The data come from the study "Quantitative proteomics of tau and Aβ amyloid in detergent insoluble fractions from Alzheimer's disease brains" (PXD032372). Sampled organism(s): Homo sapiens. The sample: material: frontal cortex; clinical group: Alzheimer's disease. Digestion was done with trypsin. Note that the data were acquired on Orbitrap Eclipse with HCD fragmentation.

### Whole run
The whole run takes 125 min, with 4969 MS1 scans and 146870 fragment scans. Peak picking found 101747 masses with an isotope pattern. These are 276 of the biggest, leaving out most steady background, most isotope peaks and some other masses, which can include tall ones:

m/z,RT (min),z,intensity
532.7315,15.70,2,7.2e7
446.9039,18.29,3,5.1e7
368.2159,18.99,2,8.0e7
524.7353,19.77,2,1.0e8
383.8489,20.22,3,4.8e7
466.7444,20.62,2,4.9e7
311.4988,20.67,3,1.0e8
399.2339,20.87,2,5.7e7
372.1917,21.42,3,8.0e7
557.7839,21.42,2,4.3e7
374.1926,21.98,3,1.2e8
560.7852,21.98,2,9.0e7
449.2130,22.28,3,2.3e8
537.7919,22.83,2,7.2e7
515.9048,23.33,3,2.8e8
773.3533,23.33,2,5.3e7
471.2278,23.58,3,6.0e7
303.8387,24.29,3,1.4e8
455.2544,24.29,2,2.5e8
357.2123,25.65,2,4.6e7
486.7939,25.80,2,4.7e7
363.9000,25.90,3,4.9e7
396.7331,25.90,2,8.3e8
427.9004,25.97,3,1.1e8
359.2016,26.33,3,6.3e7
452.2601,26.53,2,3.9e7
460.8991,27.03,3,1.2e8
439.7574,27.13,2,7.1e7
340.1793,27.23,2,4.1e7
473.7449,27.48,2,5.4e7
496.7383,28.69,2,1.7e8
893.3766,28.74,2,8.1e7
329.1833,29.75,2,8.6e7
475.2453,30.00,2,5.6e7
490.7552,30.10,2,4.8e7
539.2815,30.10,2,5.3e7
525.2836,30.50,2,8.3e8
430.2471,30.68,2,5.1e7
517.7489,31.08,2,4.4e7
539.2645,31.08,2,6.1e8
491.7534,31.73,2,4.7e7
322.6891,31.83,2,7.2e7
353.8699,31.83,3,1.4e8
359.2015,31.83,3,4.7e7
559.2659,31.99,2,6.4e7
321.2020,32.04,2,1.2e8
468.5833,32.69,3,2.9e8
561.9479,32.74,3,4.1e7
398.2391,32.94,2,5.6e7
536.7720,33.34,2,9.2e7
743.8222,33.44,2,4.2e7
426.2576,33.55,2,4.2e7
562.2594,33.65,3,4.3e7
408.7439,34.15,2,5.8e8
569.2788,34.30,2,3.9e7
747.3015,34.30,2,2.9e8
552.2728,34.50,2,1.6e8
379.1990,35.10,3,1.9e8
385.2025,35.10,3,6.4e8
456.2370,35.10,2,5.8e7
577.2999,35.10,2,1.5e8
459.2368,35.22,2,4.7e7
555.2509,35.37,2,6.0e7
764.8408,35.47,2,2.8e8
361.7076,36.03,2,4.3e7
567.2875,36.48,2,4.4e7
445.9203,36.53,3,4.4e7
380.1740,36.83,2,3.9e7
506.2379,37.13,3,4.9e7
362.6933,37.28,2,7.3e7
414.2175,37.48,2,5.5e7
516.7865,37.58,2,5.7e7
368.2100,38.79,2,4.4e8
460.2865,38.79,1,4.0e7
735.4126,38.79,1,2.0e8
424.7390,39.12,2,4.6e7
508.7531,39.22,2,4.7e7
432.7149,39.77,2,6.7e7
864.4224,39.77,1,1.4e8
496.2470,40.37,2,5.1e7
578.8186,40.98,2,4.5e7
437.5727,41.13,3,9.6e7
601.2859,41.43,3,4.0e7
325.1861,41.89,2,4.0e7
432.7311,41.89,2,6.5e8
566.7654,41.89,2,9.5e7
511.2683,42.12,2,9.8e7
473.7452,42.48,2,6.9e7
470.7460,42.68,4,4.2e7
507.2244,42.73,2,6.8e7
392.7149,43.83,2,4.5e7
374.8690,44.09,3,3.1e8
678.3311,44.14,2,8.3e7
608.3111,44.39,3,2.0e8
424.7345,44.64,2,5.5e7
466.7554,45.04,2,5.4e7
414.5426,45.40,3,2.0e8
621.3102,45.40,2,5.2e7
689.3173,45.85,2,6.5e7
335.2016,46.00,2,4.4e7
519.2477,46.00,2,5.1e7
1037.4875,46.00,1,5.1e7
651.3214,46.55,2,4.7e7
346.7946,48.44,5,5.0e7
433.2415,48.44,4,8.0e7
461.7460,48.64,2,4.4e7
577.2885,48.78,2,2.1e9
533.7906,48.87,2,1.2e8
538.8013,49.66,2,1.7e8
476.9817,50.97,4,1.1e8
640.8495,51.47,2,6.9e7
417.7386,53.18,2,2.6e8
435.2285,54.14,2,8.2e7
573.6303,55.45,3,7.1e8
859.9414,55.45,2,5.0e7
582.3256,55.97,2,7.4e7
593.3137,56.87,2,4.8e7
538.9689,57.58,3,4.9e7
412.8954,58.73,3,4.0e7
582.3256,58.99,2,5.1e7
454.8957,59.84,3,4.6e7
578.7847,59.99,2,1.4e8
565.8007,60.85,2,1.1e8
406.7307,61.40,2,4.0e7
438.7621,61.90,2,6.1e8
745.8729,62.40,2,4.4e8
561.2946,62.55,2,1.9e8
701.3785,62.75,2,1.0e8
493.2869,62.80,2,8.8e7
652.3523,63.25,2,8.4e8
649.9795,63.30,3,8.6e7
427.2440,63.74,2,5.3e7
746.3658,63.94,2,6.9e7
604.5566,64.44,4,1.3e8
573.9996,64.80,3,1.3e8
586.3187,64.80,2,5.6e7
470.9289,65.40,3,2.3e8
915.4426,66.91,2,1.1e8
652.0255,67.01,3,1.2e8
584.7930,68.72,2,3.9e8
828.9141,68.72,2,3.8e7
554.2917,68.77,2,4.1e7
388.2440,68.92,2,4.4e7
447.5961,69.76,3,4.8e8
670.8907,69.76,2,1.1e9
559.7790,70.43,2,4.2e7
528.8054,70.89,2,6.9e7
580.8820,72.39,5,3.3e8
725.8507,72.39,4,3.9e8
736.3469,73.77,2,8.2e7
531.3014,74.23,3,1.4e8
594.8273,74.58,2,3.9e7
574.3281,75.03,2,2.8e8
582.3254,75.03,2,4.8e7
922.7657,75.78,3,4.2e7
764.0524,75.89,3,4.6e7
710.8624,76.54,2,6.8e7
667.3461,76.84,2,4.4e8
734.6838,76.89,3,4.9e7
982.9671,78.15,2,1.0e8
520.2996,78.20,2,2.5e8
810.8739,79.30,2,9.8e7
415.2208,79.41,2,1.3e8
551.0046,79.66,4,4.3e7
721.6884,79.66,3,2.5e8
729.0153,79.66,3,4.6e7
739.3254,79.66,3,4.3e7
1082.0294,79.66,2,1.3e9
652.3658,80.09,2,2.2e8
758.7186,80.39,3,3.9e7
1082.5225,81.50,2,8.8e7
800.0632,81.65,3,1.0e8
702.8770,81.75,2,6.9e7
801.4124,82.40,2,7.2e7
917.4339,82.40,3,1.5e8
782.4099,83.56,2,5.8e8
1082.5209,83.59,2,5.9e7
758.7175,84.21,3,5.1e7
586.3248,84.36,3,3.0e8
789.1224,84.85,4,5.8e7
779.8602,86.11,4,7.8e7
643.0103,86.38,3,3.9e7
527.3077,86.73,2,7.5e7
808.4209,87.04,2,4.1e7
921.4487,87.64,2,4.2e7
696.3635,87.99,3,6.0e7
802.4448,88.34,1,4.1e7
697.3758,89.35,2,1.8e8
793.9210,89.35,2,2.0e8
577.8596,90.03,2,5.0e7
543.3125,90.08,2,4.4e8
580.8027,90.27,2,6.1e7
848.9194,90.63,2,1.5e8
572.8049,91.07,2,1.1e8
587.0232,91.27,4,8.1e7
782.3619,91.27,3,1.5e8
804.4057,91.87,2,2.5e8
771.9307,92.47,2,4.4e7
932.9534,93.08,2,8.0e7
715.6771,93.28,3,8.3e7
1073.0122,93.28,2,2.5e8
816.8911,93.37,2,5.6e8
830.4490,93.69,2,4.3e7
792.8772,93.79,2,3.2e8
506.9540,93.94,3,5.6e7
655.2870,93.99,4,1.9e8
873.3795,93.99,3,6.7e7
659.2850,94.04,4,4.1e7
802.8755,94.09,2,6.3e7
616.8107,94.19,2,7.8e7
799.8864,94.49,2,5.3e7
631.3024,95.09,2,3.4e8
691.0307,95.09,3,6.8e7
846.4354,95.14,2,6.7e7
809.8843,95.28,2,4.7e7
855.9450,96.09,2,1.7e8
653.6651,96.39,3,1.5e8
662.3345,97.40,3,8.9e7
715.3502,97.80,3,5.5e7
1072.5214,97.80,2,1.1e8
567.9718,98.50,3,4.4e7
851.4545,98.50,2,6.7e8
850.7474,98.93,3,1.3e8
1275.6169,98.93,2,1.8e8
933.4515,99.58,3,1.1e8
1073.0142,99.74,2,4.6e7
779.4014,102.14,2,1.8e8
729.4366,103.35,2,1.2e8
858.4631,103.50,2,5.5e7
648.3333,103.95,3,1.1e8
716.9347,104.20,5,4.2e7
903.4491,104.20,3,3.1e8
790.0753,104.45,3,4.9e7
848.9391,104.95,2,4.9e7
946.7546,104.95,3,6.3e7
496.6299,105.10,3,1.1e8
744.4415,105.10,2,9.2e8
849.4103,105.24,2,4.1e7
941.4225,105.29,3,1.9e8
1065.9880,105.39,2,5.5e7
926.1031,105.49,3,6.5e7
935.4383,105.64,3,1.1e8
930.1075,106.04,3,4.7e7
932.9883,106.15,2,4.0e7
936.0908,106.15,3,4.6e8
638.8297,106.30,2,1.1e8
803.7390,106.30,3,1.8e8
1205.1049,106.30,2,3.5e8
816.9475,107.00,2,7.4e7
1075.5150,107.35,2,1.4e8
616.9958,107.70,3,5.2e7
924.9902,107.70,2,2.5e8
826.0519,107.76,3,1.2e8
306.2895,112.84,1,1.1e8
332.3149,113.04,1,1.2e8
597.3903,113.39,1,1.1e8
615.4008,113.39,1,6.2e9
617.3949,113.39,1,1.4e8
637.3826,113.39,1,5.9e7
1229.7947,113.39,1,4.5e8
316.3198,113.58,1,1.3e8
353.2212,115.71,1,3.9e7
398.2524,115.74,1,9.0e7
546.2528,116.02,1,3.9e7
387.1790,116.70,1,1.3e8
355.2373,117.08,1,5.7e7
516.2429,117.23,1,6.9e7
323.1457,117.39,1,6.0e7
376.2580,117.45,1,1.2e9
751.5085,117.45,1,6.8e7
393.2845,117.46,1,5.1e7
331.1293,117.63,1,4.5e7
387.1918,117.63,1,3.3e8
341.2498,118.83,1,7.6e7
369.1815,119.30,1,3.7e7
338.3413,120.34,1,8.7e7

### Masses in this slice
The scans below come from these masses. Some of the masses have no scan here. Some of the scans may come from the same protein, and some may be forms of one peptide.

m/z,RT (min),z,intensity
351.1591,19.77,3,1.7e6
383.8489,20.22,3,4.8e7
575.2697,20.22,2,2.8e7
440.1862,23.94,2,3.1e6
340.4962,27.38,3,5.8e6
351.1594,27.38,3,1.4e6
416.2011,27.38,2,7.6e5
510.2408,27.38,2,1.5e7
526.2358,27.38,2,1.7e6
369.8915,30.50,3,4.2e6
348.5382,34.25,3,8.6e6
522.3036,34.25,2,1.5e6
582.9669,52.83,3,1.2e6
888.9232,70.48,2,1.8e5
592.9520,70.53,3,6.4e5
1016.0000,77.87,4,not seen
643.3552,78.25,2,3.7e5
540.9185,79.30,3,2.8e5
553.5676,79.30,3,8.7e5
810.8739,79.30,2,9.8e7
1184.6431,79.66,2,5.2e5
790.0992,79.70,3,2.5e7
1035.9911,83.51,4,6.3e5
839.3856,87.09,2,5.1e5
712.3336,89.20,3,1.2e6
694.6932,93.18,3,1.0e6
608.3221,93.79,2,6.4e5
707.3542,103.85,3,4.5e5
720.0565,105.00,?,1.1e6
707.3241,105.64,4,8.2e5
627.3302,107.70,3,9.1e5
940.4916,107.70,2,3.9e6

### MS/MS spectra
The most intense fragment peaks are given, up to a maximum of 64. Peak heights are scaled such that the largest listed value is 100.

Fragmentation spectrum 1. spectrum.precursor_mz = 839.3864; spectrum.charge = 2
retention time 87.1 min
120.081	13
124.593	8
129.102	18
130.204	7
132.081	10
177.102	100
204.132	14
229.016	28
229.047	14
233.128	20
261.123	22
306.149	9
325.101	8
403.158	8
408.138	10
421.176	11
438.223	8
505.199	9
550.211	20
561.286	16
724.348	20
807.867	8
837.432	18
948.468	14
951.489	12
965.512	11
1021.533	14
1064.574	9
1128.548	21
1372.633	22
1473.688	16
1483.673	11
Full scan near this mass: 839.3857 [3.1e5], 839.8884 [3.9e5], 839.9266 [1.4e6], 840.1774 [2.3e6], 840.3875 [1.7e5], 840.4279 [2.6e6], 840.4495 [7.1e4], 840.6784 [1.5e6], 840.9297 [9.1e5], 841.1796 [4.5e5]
Proposed peptide: (+57.02)-FTDEYQLYEDIGK
Probability correct: 0.85
Not ruled out: none found
Fragment annotation:
  204.132 y2
  561.286 y5
  724.348 y6
  837.432 y7
  965.512 y8
  1128.548 y9
  1372.633 y11
  1473.688 y12
  306.149 b2
  421.176 b3
  550.211 b4
  129.102 y1-H2O
  948.468 y8-NH3
  403.158 b3-H2O
  177.102 a1
  408.138 int DEY
  120.081 F immonium

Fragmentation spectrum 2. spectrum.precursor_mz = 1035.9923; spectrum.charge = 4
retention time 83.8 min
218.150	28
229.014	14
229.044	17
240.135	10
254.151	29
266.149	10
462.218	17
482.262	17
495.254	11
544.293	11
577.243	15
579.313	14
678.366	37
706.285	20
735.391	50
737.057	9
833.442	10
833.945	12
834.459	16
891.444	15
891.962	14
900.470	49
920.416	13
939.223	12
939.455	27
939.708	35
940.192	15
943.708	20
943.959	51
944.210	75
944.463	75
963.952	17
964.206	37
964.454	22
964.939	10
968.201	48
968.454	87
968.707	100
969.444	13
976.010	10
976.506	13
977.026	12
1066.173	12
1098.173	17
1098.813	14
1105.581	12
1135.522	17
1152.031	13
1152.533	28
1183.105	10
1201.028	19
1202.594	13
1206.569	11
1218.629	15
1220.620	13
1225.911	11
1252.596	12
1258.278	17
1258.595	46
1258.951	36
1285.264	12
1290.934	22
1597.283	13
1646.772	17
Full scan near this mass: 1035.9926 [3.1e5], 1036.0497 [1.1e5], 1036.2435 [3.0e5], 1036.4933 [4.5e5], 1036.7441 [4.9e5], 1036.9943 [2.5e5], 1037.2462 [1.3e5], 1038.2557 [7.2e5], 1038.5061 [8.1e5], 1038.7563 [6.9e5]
Proposed peptide: GTLPPAALEPQTTVIHNPVDGIKESS(+79.97)DSANTTIEDEDAK
Probability correct: 0.30
Not ruled out: GTLPPAALEPQTTVIHNPVDGIKES(+79.97)SDSANTTIEDEDAK 0.25; GTLPPAALEPQTTVIHNPVDGIKESSDS(+79.97)ANTTIEDEDAK 0.20
The doubt is over which residue is modified.
Fragment annotation, taking the likeliest candidate:
  218.150 y2
  462.218 y4
  577.243 y5
  706.285 y6
  920.416 y8
  1135.522 y10
  1206.569 y11
  1201.028 y22^2+
  1225.911 y34^3+
  1258.278 y35^3+
  968.201 y36^4+
  1152.031 y22-H3PO4^2+
  1597.283 y30-H3PO4^2+
  254.151 b3-H2O
  968.454 y36^4+ iso1
  968.707 y36^4+ iso2
  1152.533 y22-H3PO4^2+ iso1

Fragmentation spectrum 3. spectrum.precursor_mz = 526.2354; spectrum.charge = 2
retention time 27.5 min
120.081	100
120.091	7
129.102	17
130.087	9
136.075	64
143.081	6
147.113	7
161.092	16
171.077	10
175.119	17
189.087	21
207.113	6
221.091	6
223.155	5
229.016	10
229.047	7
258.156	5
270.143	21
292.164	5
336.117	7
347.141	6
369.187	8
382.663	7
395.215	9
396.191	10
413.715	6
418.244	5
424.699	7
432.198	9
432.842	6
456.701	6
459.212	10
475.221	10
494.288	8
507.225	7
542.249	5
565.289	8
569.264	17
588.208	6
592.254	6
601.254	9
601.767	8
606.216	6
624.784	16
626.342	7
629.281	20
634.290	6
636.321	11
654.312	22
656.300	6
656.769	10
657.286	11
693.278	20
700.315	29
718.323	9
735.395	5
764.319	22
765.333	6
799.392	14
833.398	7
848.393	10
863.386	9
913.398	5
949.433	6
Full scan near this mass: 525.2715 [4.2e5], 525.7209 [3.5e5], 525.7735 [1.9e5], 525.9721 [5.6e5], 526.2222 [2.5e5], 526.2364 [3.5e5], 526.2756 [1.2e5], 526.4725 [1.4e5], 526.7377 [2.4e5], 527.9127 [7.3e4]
Proposed peptide: STVASM(+15.99)M(+15.99)HR
Probability correct: 0.99
Not ruled out: none found
Fragment annotation:
  175.119 y1
  459.212 y3
  693.278 y5
  347.141 y5^2+
  764.319 y6
  382.663 y6^2+
  863.386 y7
  432.198 y7^2+
  189.087 b2
  395.215 y3-CH4SO
  542.249 y4-CH4SO
  629.281 y5-CH4SO
  700.315 y6-CH4SO
  799.392 y7-CH4SO
  171.077 b2-H2O
  270.143 b3-H2O
  161.092 a2

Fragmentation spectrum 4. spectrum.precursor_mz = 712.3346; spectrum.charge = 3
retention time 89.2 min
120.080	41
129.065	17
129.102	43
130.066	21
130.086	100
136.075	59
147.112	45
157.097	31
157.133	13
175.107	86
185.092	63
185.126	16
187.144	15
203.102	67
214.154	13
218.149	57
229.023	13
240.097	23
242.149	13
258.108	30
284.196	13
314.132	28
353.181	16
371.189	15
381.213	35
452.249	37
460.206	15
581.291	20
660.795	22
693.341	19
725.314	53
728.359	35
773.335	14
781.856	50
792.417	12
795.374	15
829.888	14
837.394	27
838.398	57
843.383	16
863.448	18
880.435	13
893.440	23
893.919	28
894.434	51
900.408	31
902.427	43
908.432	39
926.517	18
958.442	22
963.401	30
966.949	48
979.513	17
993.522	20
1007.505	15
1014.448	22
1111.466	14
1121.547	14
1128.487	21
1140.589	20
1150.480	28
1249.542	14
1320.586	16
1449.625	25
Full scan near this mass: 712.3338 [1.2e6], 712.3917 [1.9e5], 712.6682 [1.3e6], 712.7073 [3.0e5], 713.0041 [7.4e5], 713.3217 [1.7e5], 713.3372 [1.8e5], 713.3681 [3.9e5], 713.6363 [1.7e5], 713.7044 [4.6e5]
Proposed peptide: unidentified

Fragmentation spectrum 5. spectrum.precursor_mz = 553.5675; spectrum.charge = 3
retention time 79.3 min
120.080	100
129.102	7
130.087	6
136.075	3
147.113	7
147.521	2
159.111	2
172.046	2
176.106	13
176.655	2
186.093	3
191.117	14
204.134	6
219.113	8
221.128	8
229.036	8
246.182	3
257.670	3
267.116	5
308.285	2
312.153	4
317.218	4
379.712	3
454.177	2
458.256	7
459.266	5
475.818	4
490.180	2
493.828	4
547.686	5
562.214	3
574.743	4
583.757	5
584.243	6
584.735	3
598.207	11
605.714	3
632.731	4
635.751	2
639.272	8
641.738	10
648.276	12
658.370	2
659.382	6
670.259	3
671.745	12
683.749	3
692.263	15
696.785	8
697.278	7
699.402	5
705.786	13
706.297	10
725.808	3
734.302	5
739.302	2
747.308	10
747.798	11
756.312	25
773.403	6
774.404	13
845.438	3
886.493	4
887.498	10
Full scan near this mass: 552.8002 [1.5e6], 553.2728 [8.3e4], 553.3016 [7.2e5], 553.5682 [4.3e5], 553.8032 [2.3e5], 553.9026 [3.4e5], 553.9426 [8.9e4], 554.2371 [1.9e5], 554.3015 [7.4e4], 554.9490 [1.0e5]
Proposed peptide: FTDEYQLYEDIGK plus a calcium ion in place of two protons (+37.947 Da), site not determined
Probability correct: 0.90
Not ruled out: none found
Fragment annotation:
  147.113 y1
  204.134 y2
  317.218 y3
  159.111 y3^2+
  583.757 y9^2+
  648.276 y10^2+
  705.786 y11^2+
  756.312 y12^2+
  129.102 y1-H2O
  130.087 y1-NH3
  574.743 y9-H2O^2+
  639.272 y10-H2O^2+
  696.785 y11-H2O^2+
  697.278 y11-NH3^2+
  747.308 y12-H2O^2+
  747.798 y12-NH3^2+
  221.128 a2
  120.080 F immonium
  136.075 Y immonium

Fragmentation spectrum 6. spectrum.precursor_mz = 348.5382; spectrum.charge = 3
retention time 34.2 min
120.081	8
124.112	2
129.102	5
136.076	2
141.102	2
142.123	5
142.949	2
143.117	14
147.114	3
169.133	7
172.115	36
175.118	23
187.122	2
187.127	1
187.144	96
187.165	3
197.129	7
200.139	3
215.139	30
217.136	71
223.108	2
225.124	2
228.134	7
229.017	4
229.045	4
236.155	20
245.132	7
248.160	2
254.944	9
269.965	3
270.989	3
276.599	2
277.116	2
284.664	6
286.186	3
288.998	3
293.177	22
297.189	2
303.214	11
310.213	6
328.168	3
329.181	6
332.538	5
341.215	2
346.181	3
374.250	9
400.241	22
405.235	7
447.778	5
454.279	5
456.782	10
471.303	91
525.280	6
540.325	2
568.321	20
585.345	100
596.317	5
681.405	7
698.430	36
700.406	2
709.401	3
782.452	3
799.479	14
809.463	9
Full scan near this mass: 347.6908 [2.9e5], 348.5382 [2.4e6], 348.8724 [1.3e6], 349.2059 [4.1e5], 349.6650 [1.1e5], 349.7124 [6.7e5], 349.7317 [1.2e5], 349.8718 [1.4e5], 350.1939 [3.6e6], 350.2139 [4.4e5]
Proposed peptide: MLTINPAKR
Probability correct: 0.99
Not ruled out: none found
Fragment annotation:
  175.118 y1
  303.214 y2
  374.250 y3
  471.303 y4
  236.155 y4^2+
  585.345 y5
  293.177 y5^2+
  698.430 y6
  799.479 y7
  400.241 y7^2+
  456.782 y8^2+
  245.132 b2
  346.181 b3
  286.186 y2-NH3
  454.279 y4-NH3
  568.321 y5-NH3
  284.664 y5-NH3^2+
  681.405 y6-NH3
  782.452 y7-NH3
  447.778 y8-H2O^2+
  328.168 b3-H2O
  217.136 a2
  187.144 int LT-CO
  197.129 int LT-H2O
  200.139 int AK
  215.139 int LT
  228.134 int IN
  297.189 int PAK
  329.181 int TIN

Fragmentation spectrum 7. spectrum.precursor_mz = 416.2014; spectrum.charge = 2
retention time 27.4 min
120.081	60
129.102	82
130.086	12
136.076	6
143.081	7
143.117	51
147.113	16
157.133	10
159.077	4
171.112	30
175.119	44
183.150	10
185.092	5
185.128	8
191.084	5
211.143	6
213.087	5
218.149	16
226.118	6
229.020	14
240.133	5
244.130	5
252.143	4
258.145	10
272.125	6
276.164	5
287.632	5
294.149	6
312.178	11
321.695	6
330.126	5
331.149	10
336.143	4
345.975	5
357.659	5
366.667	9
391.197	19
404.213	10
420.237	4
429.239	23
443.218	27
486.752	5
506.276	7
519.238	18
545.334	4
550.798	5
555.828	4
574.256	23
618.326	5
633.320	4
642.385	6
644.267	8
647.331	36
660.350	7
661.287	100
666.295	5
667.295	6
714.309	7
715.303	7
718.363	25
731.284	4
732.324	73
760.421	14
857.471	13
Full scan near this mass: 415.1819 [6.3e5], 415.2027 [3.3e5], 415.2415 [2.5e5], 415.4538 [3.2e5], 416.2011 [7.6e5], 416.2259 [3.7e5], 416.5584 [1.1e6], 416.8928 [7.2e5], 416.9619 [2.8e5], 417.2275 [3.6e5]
Proposed peptide: VASMMHR
Probability correct: 0.99
Not ruled out: none found
Fragment annotation:
  175.119 y1
  312.178 y2
  443.218 y3
  574.256 y4
  287.632 y4^2+
  661.287 y5
  331.149 y5^2+
  732.324 y6
  366.667 y6^2+
  171.112 b2
  258.145 b3
  644.267 y5-NH3
  714.309 y6-H2O
  715.303 y6-NH3
  357.659 y6-H2O^2+
  240.133 b3-H2O
  143.117 a2
  159.077 int AS

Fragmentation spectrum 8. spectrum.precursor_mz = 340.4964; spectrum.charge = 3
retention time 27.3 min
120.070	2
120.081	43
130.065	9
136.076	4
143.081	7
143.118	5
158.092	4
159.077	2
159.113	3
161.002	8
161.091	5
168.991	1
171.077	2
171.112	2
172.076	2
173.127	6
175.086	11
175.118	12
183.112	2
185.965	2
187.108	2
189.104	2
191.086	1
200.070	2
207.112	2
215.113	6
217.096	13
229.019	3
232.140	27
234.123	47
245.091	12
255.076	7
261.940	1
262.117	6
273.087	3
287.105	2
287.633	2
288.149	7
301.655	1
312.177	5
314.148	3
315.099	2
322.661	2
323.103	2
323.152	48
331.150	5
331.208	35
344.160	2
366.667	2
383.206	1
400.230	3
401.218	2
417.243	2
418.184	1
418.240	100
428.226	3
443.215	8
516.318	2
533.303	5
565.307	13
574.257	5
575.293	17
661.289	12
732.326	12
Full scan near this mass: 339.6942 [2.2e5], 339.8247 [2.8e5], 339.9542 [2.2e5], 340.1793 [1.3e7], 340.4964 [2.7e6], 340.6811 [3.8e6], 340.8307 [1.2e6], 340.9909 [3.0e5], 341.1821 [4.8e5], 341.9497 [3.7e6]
Relative to scan 3, this peptide measures about 31.99 Da lighter. Shared peaks include scan 3's y1. Moved by the same mass, divided by the ion's charge: that scan's y5 to 661.289, y5^2+ to 331.150, y6 to 732.326, y6^2+ to 366.667.
Proposed peptide: STVASMMHR
Probability correct: 0.90
Not ruled out: none found
Fragment annotation:
  175.118 y1
  312.177 y2
  443.215 y3
  574.257 y4
  287.633 y4^2+
  661.289 y5
  331.150 y5^2+
  732.326 y6
  366.667 y6^2+
  158.092 y1-NH3
  171.077 b2-H2O
  161.091 a2

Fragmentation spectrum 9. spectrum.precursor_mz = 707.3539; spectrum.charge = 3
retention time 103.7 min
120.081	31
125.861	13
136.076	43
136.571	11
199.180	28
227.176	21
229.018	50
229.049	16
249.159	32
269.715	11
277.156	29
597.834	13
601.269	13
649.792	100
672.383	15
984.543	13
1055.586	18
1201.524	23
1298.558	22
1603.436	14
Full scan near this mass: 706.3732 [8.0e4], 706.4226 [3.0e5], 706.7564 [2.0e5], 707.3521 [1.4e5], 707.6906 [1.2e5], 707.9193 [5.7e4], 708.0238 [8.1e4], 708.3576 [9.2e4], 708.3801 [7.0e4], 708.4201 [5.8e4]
Proposed peptide: YILLVGYPPFWDEDQHK
Probability correct: 0.60
Not ruled out: none found
Fragment annotation:
  1201.524 y9
  601.269 y9^2+
  1298.558 y10
  649.792 y10^2+
  277.156 b2
  249.159 a2
  199.180 int IL-CO
  227.176 int IL
  120.081 F immonium
  136.076 Y immonium

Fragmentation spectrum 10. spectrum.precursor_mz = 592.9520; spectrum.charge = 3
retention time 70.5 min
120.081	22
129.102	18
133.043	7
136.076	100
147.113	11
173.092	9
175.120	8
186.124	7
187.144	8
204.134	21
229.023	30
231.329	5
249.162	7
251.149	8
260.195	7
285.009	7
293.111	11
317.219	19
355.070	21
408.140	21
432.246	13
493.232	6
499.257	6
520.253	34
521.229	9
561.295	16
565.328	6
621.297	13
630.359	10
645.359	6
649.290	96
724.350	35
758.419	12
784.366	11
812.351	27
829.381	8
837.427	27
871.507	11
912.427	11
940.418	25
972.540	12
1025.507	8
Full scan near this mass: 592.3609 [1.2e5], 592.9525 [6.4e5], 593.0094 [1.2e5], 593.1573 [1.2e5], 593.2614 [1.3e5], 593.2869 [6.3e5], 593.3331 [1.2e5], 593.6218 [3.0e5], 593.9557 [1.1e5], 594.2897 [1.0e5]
Against scan 1, the neutral mass is about 99.08 Da heavier. Shared peaks include that scan's y2, y5, y6 and y7. Shifted by that mass: scan 1's b3 to 520.253 (b4 here), b4 to 649.290 (b5 here).
Proposed peptide: RFTDEYQLYEDIGK
Probability correct: 0.99
Not ruled out: none found
Fragment annotation:
  147.113 y1
  204.134 y2
  317.219 y3
  432.246 y4
  561.295 y5
  724.350 y6
  837.427 y7
  520.253 b4
  649.290 b5
  812.351 b6
  940.418 b7
  129.102 y1-H2O
  186.124 y2-H2O
  621.297 a5
  784.366 a6
  912.427 a7
  293.111 int EY
  408.140 int DEY
  120.081 F immonium
  136.076 Y immonium

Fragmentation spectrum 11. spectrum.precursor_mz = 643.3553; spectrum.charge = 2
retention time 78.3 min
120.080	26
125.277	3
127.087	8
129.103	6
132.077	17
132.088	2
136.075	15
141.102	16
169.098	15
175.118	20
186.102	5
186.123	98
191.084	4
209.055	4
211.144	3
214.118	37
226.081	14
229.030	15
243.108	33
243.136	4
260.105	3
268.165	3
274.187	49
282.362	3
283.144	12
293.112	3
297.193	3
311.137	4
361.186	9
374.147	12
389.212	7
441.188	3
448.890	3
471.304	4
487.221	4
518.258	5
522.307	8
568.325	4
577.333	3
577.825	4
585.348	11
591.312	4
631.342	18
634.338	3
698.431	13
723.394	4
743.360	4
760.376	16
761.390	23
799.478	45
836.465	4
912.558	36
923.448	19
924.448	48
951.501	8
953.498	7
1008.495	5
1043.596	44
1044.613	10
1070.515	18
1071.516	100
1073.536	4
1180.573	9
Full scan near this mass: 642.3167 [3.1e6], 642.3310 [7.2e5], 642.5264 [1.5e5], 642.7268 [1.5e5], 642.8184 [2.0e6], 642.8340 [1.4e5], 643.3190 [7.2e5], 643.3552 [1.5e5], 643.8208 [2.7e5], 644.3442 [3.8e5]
Relative to scan 6, the neutral mass is about 242.10 Da heavier. Shared peaks include scan 6's y1, y4, y5, y6 and y7.
Proposed peptide: NQMLTINPAKR
Probability correct: 0.99
Not ruled out: none found
Fragment annotation:
  175.118 y1
  471.304 y4
  585.348 y5
  698.431 y6
  799.478 y7
  912.558 y8
  1043.596 y9
  522.307 y9^2+
  243.108 b2
  374.147 b3
  568.325 y5-NH3
  577.333 y10-H2O^2+
  577.825 y10-NH3^2+
  226.081 b2-NH3
  297.193 int PAK

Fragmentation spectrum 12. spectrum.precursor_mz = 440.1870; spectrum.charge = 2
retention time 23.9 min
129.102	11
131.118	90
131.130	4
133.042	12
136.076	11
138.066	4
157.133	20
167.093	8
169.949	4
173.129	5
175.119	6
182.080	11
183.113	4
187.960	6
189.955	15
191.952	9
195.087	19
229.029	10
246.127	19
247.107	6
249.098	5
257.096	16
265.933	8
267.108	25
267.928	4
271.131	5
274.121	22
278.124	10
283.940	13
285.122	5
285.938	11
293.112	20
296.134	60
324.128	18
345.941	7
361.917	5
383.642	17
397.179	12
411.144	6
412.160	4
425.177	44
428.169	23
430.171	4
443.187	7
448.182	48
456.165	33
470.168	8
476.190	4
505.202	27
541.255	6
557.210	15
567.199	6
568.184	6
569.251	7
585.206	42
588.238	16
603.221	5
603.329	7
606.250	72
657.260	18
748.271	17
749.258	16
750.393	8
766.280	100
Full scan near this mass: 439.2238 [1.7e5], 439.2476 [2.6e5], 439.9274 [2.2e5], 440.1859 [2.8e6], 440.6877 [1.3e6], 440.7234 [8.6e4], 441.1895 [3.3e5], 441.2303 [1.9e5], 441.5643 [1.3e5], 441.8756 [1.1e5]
Proposed peptide: LC(+57.02)TGHEY
Probability correct: 0.99
Not ruled out: none found
Fragment annotation:
  182.080 y1
  448.182 y3
  505.202 y4
  606.250 y5
  766.280 y6
  383.642 y6^2+
  274.121 b2
  569.251 b5
  293.112 y2-H2O
  430.171 y3-H2O
  588.238 y5-H2O
  748.271 y6-H2O
  246.127 a2
  541.255 a5
  278.124 int TGH-H2O
  296.134 int TGH
  324.128 int GHE
  425.177 int TGHE
  456.165 int C(+57.02)TGH
  133.042 C(cam) immonium
  136.076 Y immonium

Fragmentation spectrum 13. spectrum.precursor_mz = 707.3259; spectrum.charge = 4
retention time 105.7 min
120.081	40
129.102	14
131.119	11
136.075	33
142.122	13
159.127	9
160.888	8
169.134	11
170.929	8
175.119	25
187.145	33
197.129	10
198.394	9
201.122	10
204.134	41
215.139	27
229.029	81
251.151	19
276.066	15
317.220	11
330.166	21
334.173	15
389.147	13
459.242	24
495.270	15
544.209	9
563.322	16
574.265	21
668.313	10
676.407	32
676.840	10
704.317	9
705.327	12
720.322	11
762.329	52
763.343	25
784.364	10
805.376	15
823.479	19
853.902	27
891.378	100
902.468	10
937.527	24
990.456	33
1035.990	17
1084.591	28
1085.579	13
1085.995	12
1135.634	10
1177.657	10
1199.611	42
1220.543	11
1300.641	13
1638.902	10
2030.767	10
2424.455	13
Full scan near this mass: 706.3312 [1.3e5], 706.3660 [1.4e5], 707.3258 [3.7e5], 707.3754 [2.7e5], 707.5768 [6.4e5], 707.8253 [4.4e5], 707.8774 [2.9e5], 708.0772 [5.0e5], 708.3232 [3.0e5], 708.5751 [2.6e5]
Proposed peptide: IC(+57.02)DPGLTSFEPEALGNLVEGMDFHR with a sodium ion in place of a proton (+21.982 Da) (unlocalised)
Probability correct: 0.40
Not ruled out: none found
Fragment annotation:
  175.119 y1
  459.242 y3
  574.265 y4
  705.327 y5
  762.329 y6
  891.378 y7
  990.456 y8
  805.376 y14^2+
  853.902 y15^2+
  1085.995 y19^2+
  389.147 b3
  120.081 F immonium

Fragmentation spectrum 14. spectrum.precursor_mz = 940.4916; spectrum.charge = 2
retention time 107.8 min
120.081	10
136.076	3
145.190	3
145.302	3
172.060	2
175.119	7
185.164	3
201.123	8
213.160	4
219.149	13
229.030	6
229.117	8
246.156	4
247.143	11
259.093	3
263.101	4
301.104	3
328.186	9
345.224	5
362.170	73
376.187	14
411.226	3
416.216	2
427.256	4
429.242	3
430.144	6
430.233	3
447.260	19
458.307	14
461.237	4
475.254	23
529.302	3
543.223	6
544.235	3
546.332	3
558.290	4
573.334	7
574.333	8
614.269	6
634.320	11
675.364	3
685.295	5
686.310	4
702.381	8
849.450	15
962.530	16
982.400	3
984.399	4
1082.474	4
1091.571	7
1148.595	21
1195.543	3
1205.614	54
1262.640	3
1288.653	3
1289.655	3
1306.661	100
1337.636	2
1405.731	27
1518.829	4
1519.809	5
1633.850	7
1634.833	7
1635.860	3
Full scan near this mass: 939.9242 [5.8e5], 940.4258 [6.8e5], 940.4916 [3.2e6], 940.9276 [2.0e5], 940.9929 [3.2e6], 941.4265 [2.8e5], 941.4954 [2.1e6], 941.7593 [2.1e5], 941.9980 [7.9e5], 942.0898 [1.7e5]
Proposed peptide: VFDLVTGGELFEDIVAR
Probability correct: 0.99
Not ruled out: none found
Fragment annotation:
  175.119 y1
  246.156 y2
  345.224 y3
  458.307 y4
  573.334 y5
  702.381 y6
  849.450 y7
  962.530 y8
  1091.571 y9
  1148.595 y10
  1205.614 y11
  1306.661 y12
  1405.731 y13
  1633.850 y15
  247.143 b2
  362.170 b3
  475.254 b4
  675.364 b6
  1634.833 b15
  1288.653 y12-H2O
  219.149 a2
  447.260 a4
  185.164 int LV-CO
  201.123 int VT
  213.160 int LV
  229.117 int DL
  263.101 int FD
  328.186 int DLV
  376.187 int FDL
  120.081 F immonium
  1289.655 y12-H2O iso1

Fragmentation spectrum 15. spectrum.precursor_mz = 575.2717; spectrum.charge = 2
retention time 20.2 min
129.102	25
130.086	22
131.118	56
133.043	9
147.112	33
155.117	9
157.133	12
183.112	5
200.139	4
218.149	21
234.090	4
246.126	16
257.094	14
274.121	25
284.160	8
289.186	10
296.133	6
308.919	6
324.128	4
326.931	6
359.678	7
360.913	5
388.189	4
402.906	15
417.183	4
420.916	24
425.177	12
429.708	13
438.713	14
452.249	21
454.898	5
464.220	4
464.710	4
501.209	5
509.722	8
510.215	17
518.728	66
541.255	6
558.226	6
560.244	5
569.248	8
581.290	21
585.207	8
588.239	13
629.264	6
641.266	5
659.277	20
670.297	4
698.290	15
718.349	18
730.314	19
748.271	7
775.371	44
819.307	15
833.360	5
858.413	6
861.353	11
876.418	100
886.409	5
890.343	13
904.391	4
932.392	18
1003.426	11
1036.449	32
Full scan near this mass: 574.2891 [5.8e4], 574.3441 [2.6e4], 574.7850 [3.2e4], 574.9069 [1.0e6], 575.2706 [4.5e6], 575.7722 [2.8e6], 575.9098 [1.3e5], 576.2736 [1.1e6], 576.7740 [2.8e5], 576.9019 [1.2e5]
Relative to scan 12, the neutral mass is about 270.17 Da heavier. The peaks in common include scan 12's b2 and b5. Moved by the same mass: scan 12's y1 to 452.249 (y4 here), y3 to 718.349 (y6 here), y4 to 775.371 (y7 here), y5 to 876.418 (y8 here), y6 to 1036.449 (y9 here).
Proposed peptide: LC(+57.02)TGHEYAAK
Probability correct: 0.99
Not ruled out: none found
Fragment annotation:
  147.112 y1
  218.149 y2
  289.186 y3
  452.249 y4
  581.290 y5
  718.349 y6
  359.678 y6^2+
  775.371 y7
  388.189 y7^2+
  876.418 y8
  438.713 y8^2+
  1036.449 y9
  518.728 y9^2+
  274.121 b2
  569.248 b5
  698.290 b6
  861.353 b7
  932.392 b8
  1003.426 b9
  129.102 y1-H2O
  130.086 y1-NH3
  200.139 y2-H2O
  858.413 y8-H2O
  429.708 y8-H2O^2+
  509.722 y9-H2O^2+
  510.215 y9-NH3^2+
  246.126 a2
  541.255 a5
  670.297 a6
  833.360 a7
  904.391 a8
  296.133 int TGH
  324.128 int GHE
  425.177 int TGHE
  501.209 int HEYA
  133.043 C(cam) immonium

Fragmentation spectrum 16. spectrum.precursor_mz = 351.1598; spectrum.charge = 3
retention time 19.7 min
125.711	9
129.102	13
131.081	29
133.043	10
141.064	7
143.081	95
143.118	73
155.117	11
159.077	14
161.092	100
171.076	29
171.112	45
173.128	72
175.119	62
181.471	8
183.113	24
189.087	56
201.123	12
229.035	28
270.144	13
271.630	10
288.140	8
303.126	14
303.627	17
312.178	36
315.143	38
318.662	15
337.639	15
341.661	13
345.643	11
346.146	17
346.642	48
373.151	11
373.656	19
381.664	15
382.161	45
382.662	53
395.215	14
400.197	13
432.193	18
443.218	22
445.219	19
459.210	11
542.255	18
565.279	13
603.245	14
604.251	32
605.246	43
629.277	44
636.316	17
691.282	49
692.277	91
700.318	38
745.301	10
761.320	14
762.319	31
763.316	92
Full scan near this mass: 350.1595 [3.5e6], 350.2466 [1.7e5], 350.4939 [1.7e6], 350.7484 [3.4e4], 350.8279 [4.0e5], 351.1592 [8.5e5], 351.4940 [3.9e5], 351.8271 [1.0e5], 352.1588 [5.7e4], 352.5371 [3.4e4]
Same neutral mass as scan 3, in a different charge state, but 8 min earlier. Shared peaks include that scan's b2, y1, y3, y6^2+ and y7^2+.
Proposed peptide: STVASM(+15.99)M(+15.99)HR
Probability correct: 0.99
Not ruled out: none found
Fragment annotation:
  175.119 y1
  312.178 y2
  459.210 y3
  303.627 y4^2+
  382.662 y6^2+
  432.193 y7^2+
  189.087 b2
  395.215 y3-CH4SO
  271.630 y4-CH4SO^2+
  629.277 y5-CH4SO
  700.318 y6-CH4SO
  373.656 y6-H2O^2+
  400.197 y7-CH4SO^2+
  171.076 b2-H2O
  270.144 b3-H2O
  161.092 a2

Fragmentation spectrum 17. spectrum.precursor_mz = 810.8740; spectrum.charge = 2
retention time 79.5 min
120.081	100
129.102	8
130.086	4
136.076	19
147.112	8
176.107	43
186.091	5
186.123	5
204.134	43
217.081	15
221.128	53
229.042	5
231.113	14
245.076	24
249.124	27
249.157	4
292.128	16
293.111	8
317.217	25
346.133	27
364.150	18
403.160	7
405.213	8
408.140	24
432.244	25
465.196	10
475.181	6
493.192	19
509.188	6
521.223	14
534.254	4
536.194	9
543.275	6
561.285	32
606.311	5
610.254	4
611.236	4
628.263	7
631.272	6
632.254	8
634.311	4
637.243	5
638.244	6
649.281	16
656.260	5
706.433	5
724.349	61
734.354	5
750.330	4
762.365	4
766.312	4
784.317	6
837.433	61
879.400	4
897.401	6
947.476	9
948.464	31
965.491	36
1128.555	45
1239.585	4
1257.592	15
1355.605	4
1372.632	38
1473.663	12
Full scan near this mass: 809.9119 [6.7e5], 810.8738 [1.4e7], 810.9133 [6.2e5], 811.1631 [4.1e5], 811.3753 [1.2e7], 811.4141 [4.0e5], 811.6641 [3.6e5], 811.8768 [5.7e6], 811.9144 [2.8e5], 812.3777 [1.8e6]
Relative to scan 1, this peptide measures about 57.02 Da lighter. Shared peaks include that scan's y2, y5, y6, y7, y8, y9, y11 and y12. Shifted by that mass: that scan's b2 to 249.124, b3 to 364.150, b4 to 493.192.
Proposed peptide: FTDEYQLYEDIGK
Probability correct: 0.99
Not ruled out: none found
Fragment annotation:
  147.112 y1
  204.134 y2
  317.217 y3
  432.244 y4
  561.285 y5
  724.349 y6
  837.433 y7
  965.491 y8
  1128.555 y9
  1257.592 y10
  1372.632 y11
  1473.663 y12
  249.124 b2
  364.150 b3
  493.192 b4
  656.260 b5
  784.317 b6
  897.401 b7
  129.102 y1-H2O
  130.086 y1-NH3
  186.123 y2-H2O
  543.275 y5-H2O
  947.476 y8-H2O
  948.464 y8-NH3
  1239.585 y10-H2O
  1355.605 y11-NH3
  231.113 b2-H2O
  475.181 b4-H2O
  638.244 b5-H2O
  221.128 a2
  465.196 a4
  628.263 a5
  217.081 int TD
  245.076 int DE
  292.128 int YQ
  293.111 int EY
  405.213 int YQL
  408.140 int DEY
  509.188 int TDEY
  521.223 int LYED
  534.254 int EYQL
  536.194 int DEYQ
  120.081 F immonium
  136.076 Y immonium

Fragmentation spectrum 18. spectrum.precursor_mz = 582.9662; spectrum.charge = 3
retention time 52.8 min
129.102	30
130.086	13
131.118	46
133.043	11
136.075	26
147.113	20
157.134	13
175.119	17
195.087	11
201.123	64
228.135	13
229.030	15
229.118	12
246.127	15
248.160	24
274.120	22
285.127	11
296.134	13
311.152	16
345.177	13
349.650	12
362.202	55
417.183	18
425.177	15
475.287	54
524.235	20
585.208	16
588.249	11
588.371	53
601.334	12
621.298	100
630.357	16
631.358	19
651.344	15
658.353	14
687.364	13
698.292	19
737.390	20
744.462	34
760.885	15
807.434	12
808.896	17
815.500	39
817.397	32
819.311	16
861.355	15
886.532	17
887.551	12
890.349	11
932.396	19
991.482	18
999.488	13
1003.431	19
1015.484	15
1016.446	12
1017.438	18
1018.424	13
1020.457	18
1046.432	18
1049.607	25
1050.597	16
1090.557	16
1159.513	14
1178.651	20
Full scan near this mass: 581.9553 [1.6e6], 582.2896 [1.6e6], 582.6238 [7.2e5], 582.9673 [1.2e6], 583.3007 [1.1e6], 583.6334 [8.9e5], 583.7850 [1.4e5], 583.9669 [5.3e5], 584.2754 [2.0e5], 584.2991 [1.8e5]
Relative to scan 15, this peptide measures about 597.35 Da heavier. Recurring here: that scan's b2, b6, b7, b8, b9 and y1. Shifted by that mass, divided by the ion's charge: scan 15's y2 to 815.500 (y7 here), y3 to 886.532 (y8 here), y4 to 1049.607 (y9 here), y5 to 1178.651 (y10 here), y6^2+ to 658.353 (y11^2+ here).
Proposed peptide: LC(+57.02)TGHEYAAK(+27.99)IINTK
Probability correct: 0.90
Not ruled out: none found
Fragment annotation:
  147.113 y1
  248.160 y2
  362.202 y3
  475.287 y4
  588.371 y5
  744.462 y6
  815.500 y7
  886.532 y8
  1049.607 y9
  1178.651 y10
  658.353 y11^2+
  737.390 y13^2+
  817.397 y14^2+
  274.120 b2
  285.127 b5^2+
  698.292 b6
  349.650 b6^2+
  861.355 b7
  932.396 b8
  1003.431 b9
  1159.513 b10
  129.102 y1-H2O
  130.086 y1-NH3
  345.177 y3-NH3
  808.896 y14-NH3^2+
  246.127 a2
  195.087 int GH
  228.135 int AK(+27.99)
  296.134 int TGH
  425.177 int TGHE
  133.043 C(cam) immonium
  136.075 Y immonium

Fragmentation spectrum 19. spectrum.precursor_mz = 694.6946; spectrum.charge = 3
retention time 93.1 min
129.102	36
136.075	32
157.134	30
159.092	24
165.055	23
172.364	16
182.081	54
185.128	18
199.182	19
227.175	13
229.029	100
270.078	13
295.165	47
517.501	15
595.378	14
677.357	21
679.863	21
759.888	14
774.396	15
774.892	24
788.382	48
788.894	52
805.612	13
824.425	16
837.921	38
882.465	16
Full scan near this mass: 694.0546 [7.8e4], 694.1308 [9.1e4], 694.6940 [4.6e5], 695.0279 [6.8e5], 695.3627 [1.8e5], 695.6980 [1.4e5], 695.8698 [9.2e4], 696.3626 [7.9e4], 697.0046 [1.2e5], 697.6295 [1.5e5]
Proposed peptide: KEAYGKPVDIWAC(+57.02)GVILY
Probability correct: 0.90
Not ruled out: none found
Fragment annotation:
  182.081 y1
  295.165 y2
  677.357 b6
  679.863 b12^2+
  759.888 b13^2+
  788.382 b14^2+
  837.921 b15^2+
  199.182 int IL-CO
  227.175 int IL
  136.075 Y immonium
  159.092 W immonium

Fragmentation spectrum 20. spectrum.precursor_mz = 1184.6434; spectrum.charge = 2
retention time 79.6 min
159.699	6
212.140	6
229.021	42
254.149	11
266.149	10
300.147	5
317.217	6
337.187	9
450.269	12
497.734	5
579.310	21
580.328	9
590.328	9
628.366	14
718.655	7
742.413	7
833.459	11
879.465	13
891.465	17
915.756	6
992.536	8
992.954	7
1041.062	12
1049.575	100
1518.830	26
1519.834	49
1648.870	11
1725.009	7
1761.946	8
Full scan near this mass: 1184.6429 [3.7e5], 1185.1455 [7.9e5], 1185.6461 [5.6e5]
Proposed peptide: GTLPPAALEPQTTVIHNPVDGIK
Probability correct: 0.90
Not ruled out: none found
Fragment annotation:
  317.217 y3
  628.366 y6
  742.413 y7
  879.465 y8
  992.536 y9
  1518.830 y14
  254.149 b3-H2O
  590.328 b7-H2O
  266.149 int PPA
  337.187 int PPAA
  450.269 int PPAAL
  579.310 int PPAALE

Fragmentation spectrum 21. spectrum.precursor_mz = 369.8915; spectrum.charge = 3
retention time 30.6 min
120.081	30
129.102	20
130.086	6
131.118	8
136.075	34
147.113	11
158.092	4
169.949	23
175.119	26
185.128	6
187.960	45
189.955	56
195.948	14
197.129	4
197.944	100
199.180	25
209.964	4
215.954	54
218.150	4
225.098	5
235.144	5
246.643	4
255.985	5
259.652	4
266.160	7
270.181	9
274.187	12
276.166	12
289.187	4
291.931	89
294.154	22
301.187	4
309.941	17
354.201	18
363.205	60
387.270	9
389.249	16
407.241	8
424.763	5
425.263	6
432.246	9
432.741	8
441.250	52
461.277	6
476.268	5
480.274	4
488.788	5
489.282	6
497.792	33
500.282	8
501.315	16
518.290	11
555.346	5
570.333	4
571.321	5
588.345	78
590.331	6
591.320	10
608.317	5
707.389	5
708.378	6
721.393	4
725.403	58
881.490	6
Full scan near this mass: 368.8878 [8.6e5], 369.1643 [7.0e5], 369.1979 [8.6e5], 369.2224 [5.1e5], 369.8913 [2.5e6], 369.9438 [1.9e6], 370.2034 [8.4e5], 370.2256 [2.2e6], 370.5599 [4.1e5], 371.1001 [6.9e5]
Proposed peptide: LLK(+27.99)HSNIVR
Probability correct: 0.90
Not ruled out: none found
Fragment annotation:
  175.119 y1
  274.187 y2
  387.270 y3
  501.315 y4
  588.345 y5
  725.403 y6
  363.205 y6^2+
  881.490 y7
  441.250 y7^2+
  497.792 y8^2+
  721.393 b6
  158.092 y1-NH3
  570.333 y5-H2O
  571.321 y5-NH3
  707.389 y6-H2O
  708.378 y6-NH3
  354.201 y6-H2O^2+
  432.246 y7-H2O^2+
  432.741 y7-NH3^2+
  488.788 y8-H2O^2+
  489.282 y8-NH3^2+
  590.331 b5-NH3
  199.180 a2
  407.241 int LK(+27.99)H

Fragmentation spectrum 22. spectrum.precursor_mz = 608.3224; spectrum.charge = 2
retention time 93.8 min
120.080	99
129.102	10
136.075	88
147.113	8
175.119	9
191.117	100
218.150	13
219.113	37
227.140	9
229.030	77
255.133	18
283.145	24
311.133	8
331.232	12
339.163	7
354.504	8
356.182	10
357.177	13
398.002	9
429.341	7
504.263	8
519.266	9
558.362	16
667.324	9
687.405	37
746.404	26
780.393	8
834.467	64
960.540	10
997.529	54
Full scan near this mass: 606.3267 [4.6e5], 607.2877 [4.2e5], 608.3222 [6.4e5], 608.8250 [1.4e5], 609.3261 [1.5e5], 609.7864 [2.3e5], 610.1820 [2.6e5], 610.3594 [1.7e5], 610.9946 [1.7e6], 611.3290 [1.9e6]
Proposed peptide: AFYFENLLAK
Probability correct: 0.99
Not ruled out: none found
Fragment annotation:
  147.113 y1
  218.150 y2
  331.232 y3
  558.362 y5
  687.405 y6
  834.467 y7
  997.529 y8
  219.113 b2
  129.102 y1-H2O
  191.117 a2
  357.177 int ENL
  120.080 F immonium
  136.075 Y immonium

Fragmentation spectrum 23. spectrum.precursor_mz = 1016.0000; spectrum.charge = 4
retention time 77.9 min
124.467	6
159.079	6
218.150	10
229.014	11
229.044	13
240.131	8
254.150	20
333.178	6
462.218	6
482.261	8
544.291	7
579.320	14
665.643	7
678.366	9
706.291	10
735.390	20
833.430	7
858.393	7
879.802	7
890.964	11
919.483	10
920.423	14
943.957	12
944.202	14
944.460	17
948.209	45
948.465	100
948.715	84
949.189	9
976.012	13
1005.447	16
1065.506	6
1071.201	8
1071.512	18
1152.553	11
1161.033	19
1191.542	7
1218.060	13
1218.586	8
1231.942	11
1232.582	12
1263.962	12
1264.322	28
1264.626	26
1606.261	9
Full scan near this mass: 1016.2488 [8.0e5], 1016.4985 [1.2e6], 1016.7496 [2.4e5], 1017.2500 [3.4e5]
Proposed peptide: GTLPPAALEPQTTVIHNPVDGIKESSDSANTTIEDEDAK
Probability correct: 0.90
Not ruled out: none found
Fragment annotation:
  218.150 y2
  333.178 y3
  462.218 y4
  706.291 y6
  920.423 y8
  1005.447 y19^2+
  1161.033 y22^2+
  1218.060 y23^2+
  1606.261 y30^2+
  1263.962 y36^3+
  948.209 y36^4+
  159.079 b2
  919.483 b18^2+
  254.150 b3-H2O
  482.261 int PAALE
  948.465 y36^4+ iso1
  948.715 y36^4+ iso2

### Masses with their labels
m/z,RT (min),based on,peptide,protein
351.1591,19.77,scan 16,STVASM(+15.99)M(+15.99)HR,CAMK2B (or a close relative)
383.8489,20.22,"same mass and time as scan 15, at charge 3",LC(+57.02)TGHEYAAK,CAMK2B
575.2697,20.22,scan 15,LC(+57.02)TGHEYAAK,CAMK2B
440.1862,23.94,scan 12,LC(+57.02)TGHEY,CAMK2B
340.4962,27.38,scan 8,STVASMMHR,CAMK2B (or a close relative)
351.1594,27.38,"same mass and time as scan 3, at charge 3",STVASM(+15.99)M(+15.99)HR,CAMK2B (or a close relative)
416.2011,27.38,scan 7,VASMMHR,CAMK2B (or a close relative)
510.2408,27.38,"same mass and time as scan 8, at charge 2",STVASMMHR,CAMK2B (or a close relative)
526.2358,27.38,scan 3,STVASM(+15.99)M(+15.99)HR,CAMK2B (or a close relative)
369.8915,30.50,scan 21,LLK(+27.99)HSNIVR,CAMK2B
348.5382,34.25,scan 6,MLTINPAKR,CAMK2B (or a close relative)
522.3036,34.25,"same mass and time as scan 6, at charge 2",MLTINPAKR,CAMK2B (or a close relative)
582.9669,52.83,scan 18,LC(+57.02)TGHEYAAK(+27.99)IINTK,CAMK2B
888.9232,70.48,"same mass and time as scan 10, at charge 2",RFTDEYQLYEDIGK,CAMK2B
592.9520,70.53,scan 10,RFTDEYQLYEDIGK,CAMK2B
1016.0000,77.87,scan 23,GTLPPAALEPQTTVIHNPVDGIKESSDSANTTIEDEDAK,CAMK2B
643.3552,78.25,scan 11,NQMLTINPAKR,CAMK2B (or a close relative)
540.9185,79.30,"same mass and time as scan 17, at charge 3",FTDEYQLYEDIGK,CAMK2B
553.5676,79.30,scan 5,FTDEYQLYEDIGK with a calcium ion in place of two protons (+37.947 Da); the site is not settled,CAMK2B
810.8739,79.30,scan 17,FTDEYQLYEDIGK,CAMK2B
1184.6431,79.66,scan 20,GTLPPAALEPQTTVIHNPVDGIK,CAMK2B
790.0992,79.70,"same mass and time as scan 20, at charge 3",GTLPPAALEPQTTVIHNPVDGIK,CAMK2B
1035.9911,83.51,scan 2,GTLPPAALEPQTTVIHNPVDGIKESS(+79.97)DSANTTIEDEDAK (only a guess),"CAMK2B, if the peptide is right"
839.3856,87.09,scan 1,(+57.02)-FTDEYQLYEDIGK,CAMK2B
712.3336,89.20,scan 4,unknown,-
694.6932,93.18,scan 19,KEAYGKPVDIWAC(+57.02)GVILY,CAMK2B
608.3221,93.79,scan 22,AFYFENLLAK,a variant or close relative of CAMK2B
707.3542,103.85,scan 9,YILLVGYPPFWDEDQHK (uncertain),"CAMK2B (or a close relative), if the peptide is right"
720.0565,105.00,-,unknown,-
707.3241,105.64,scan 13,IC(+57.02)DPGLTSFEPEALGNLVEGMDFHR with a sodium ion in place of a proton (+21.982 Da); the site is not settled (only a guess),"CAMK2B, if the peptide is right"
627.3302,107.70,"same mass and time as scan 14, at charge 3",VFDLVTGGELFEDIVAR,CAMK2B (or a close relative)
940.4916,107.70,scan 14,VFDLVTGGELFEDIVAR,CAMK2B (or a close relative)

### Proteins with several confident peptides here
- Scans 1, 3, 5, 6, 7, 8, 10, 11, 12, 14, 15, 16, 17, 18, 19, 20, 21, 22 and 23: 15 peptides of Calcium/calmodulin-dependent protein kinase type II subunit beta (CAMK2B, Q13554) or of its close relatives. Scans 2, 9 and 13 may belong here too.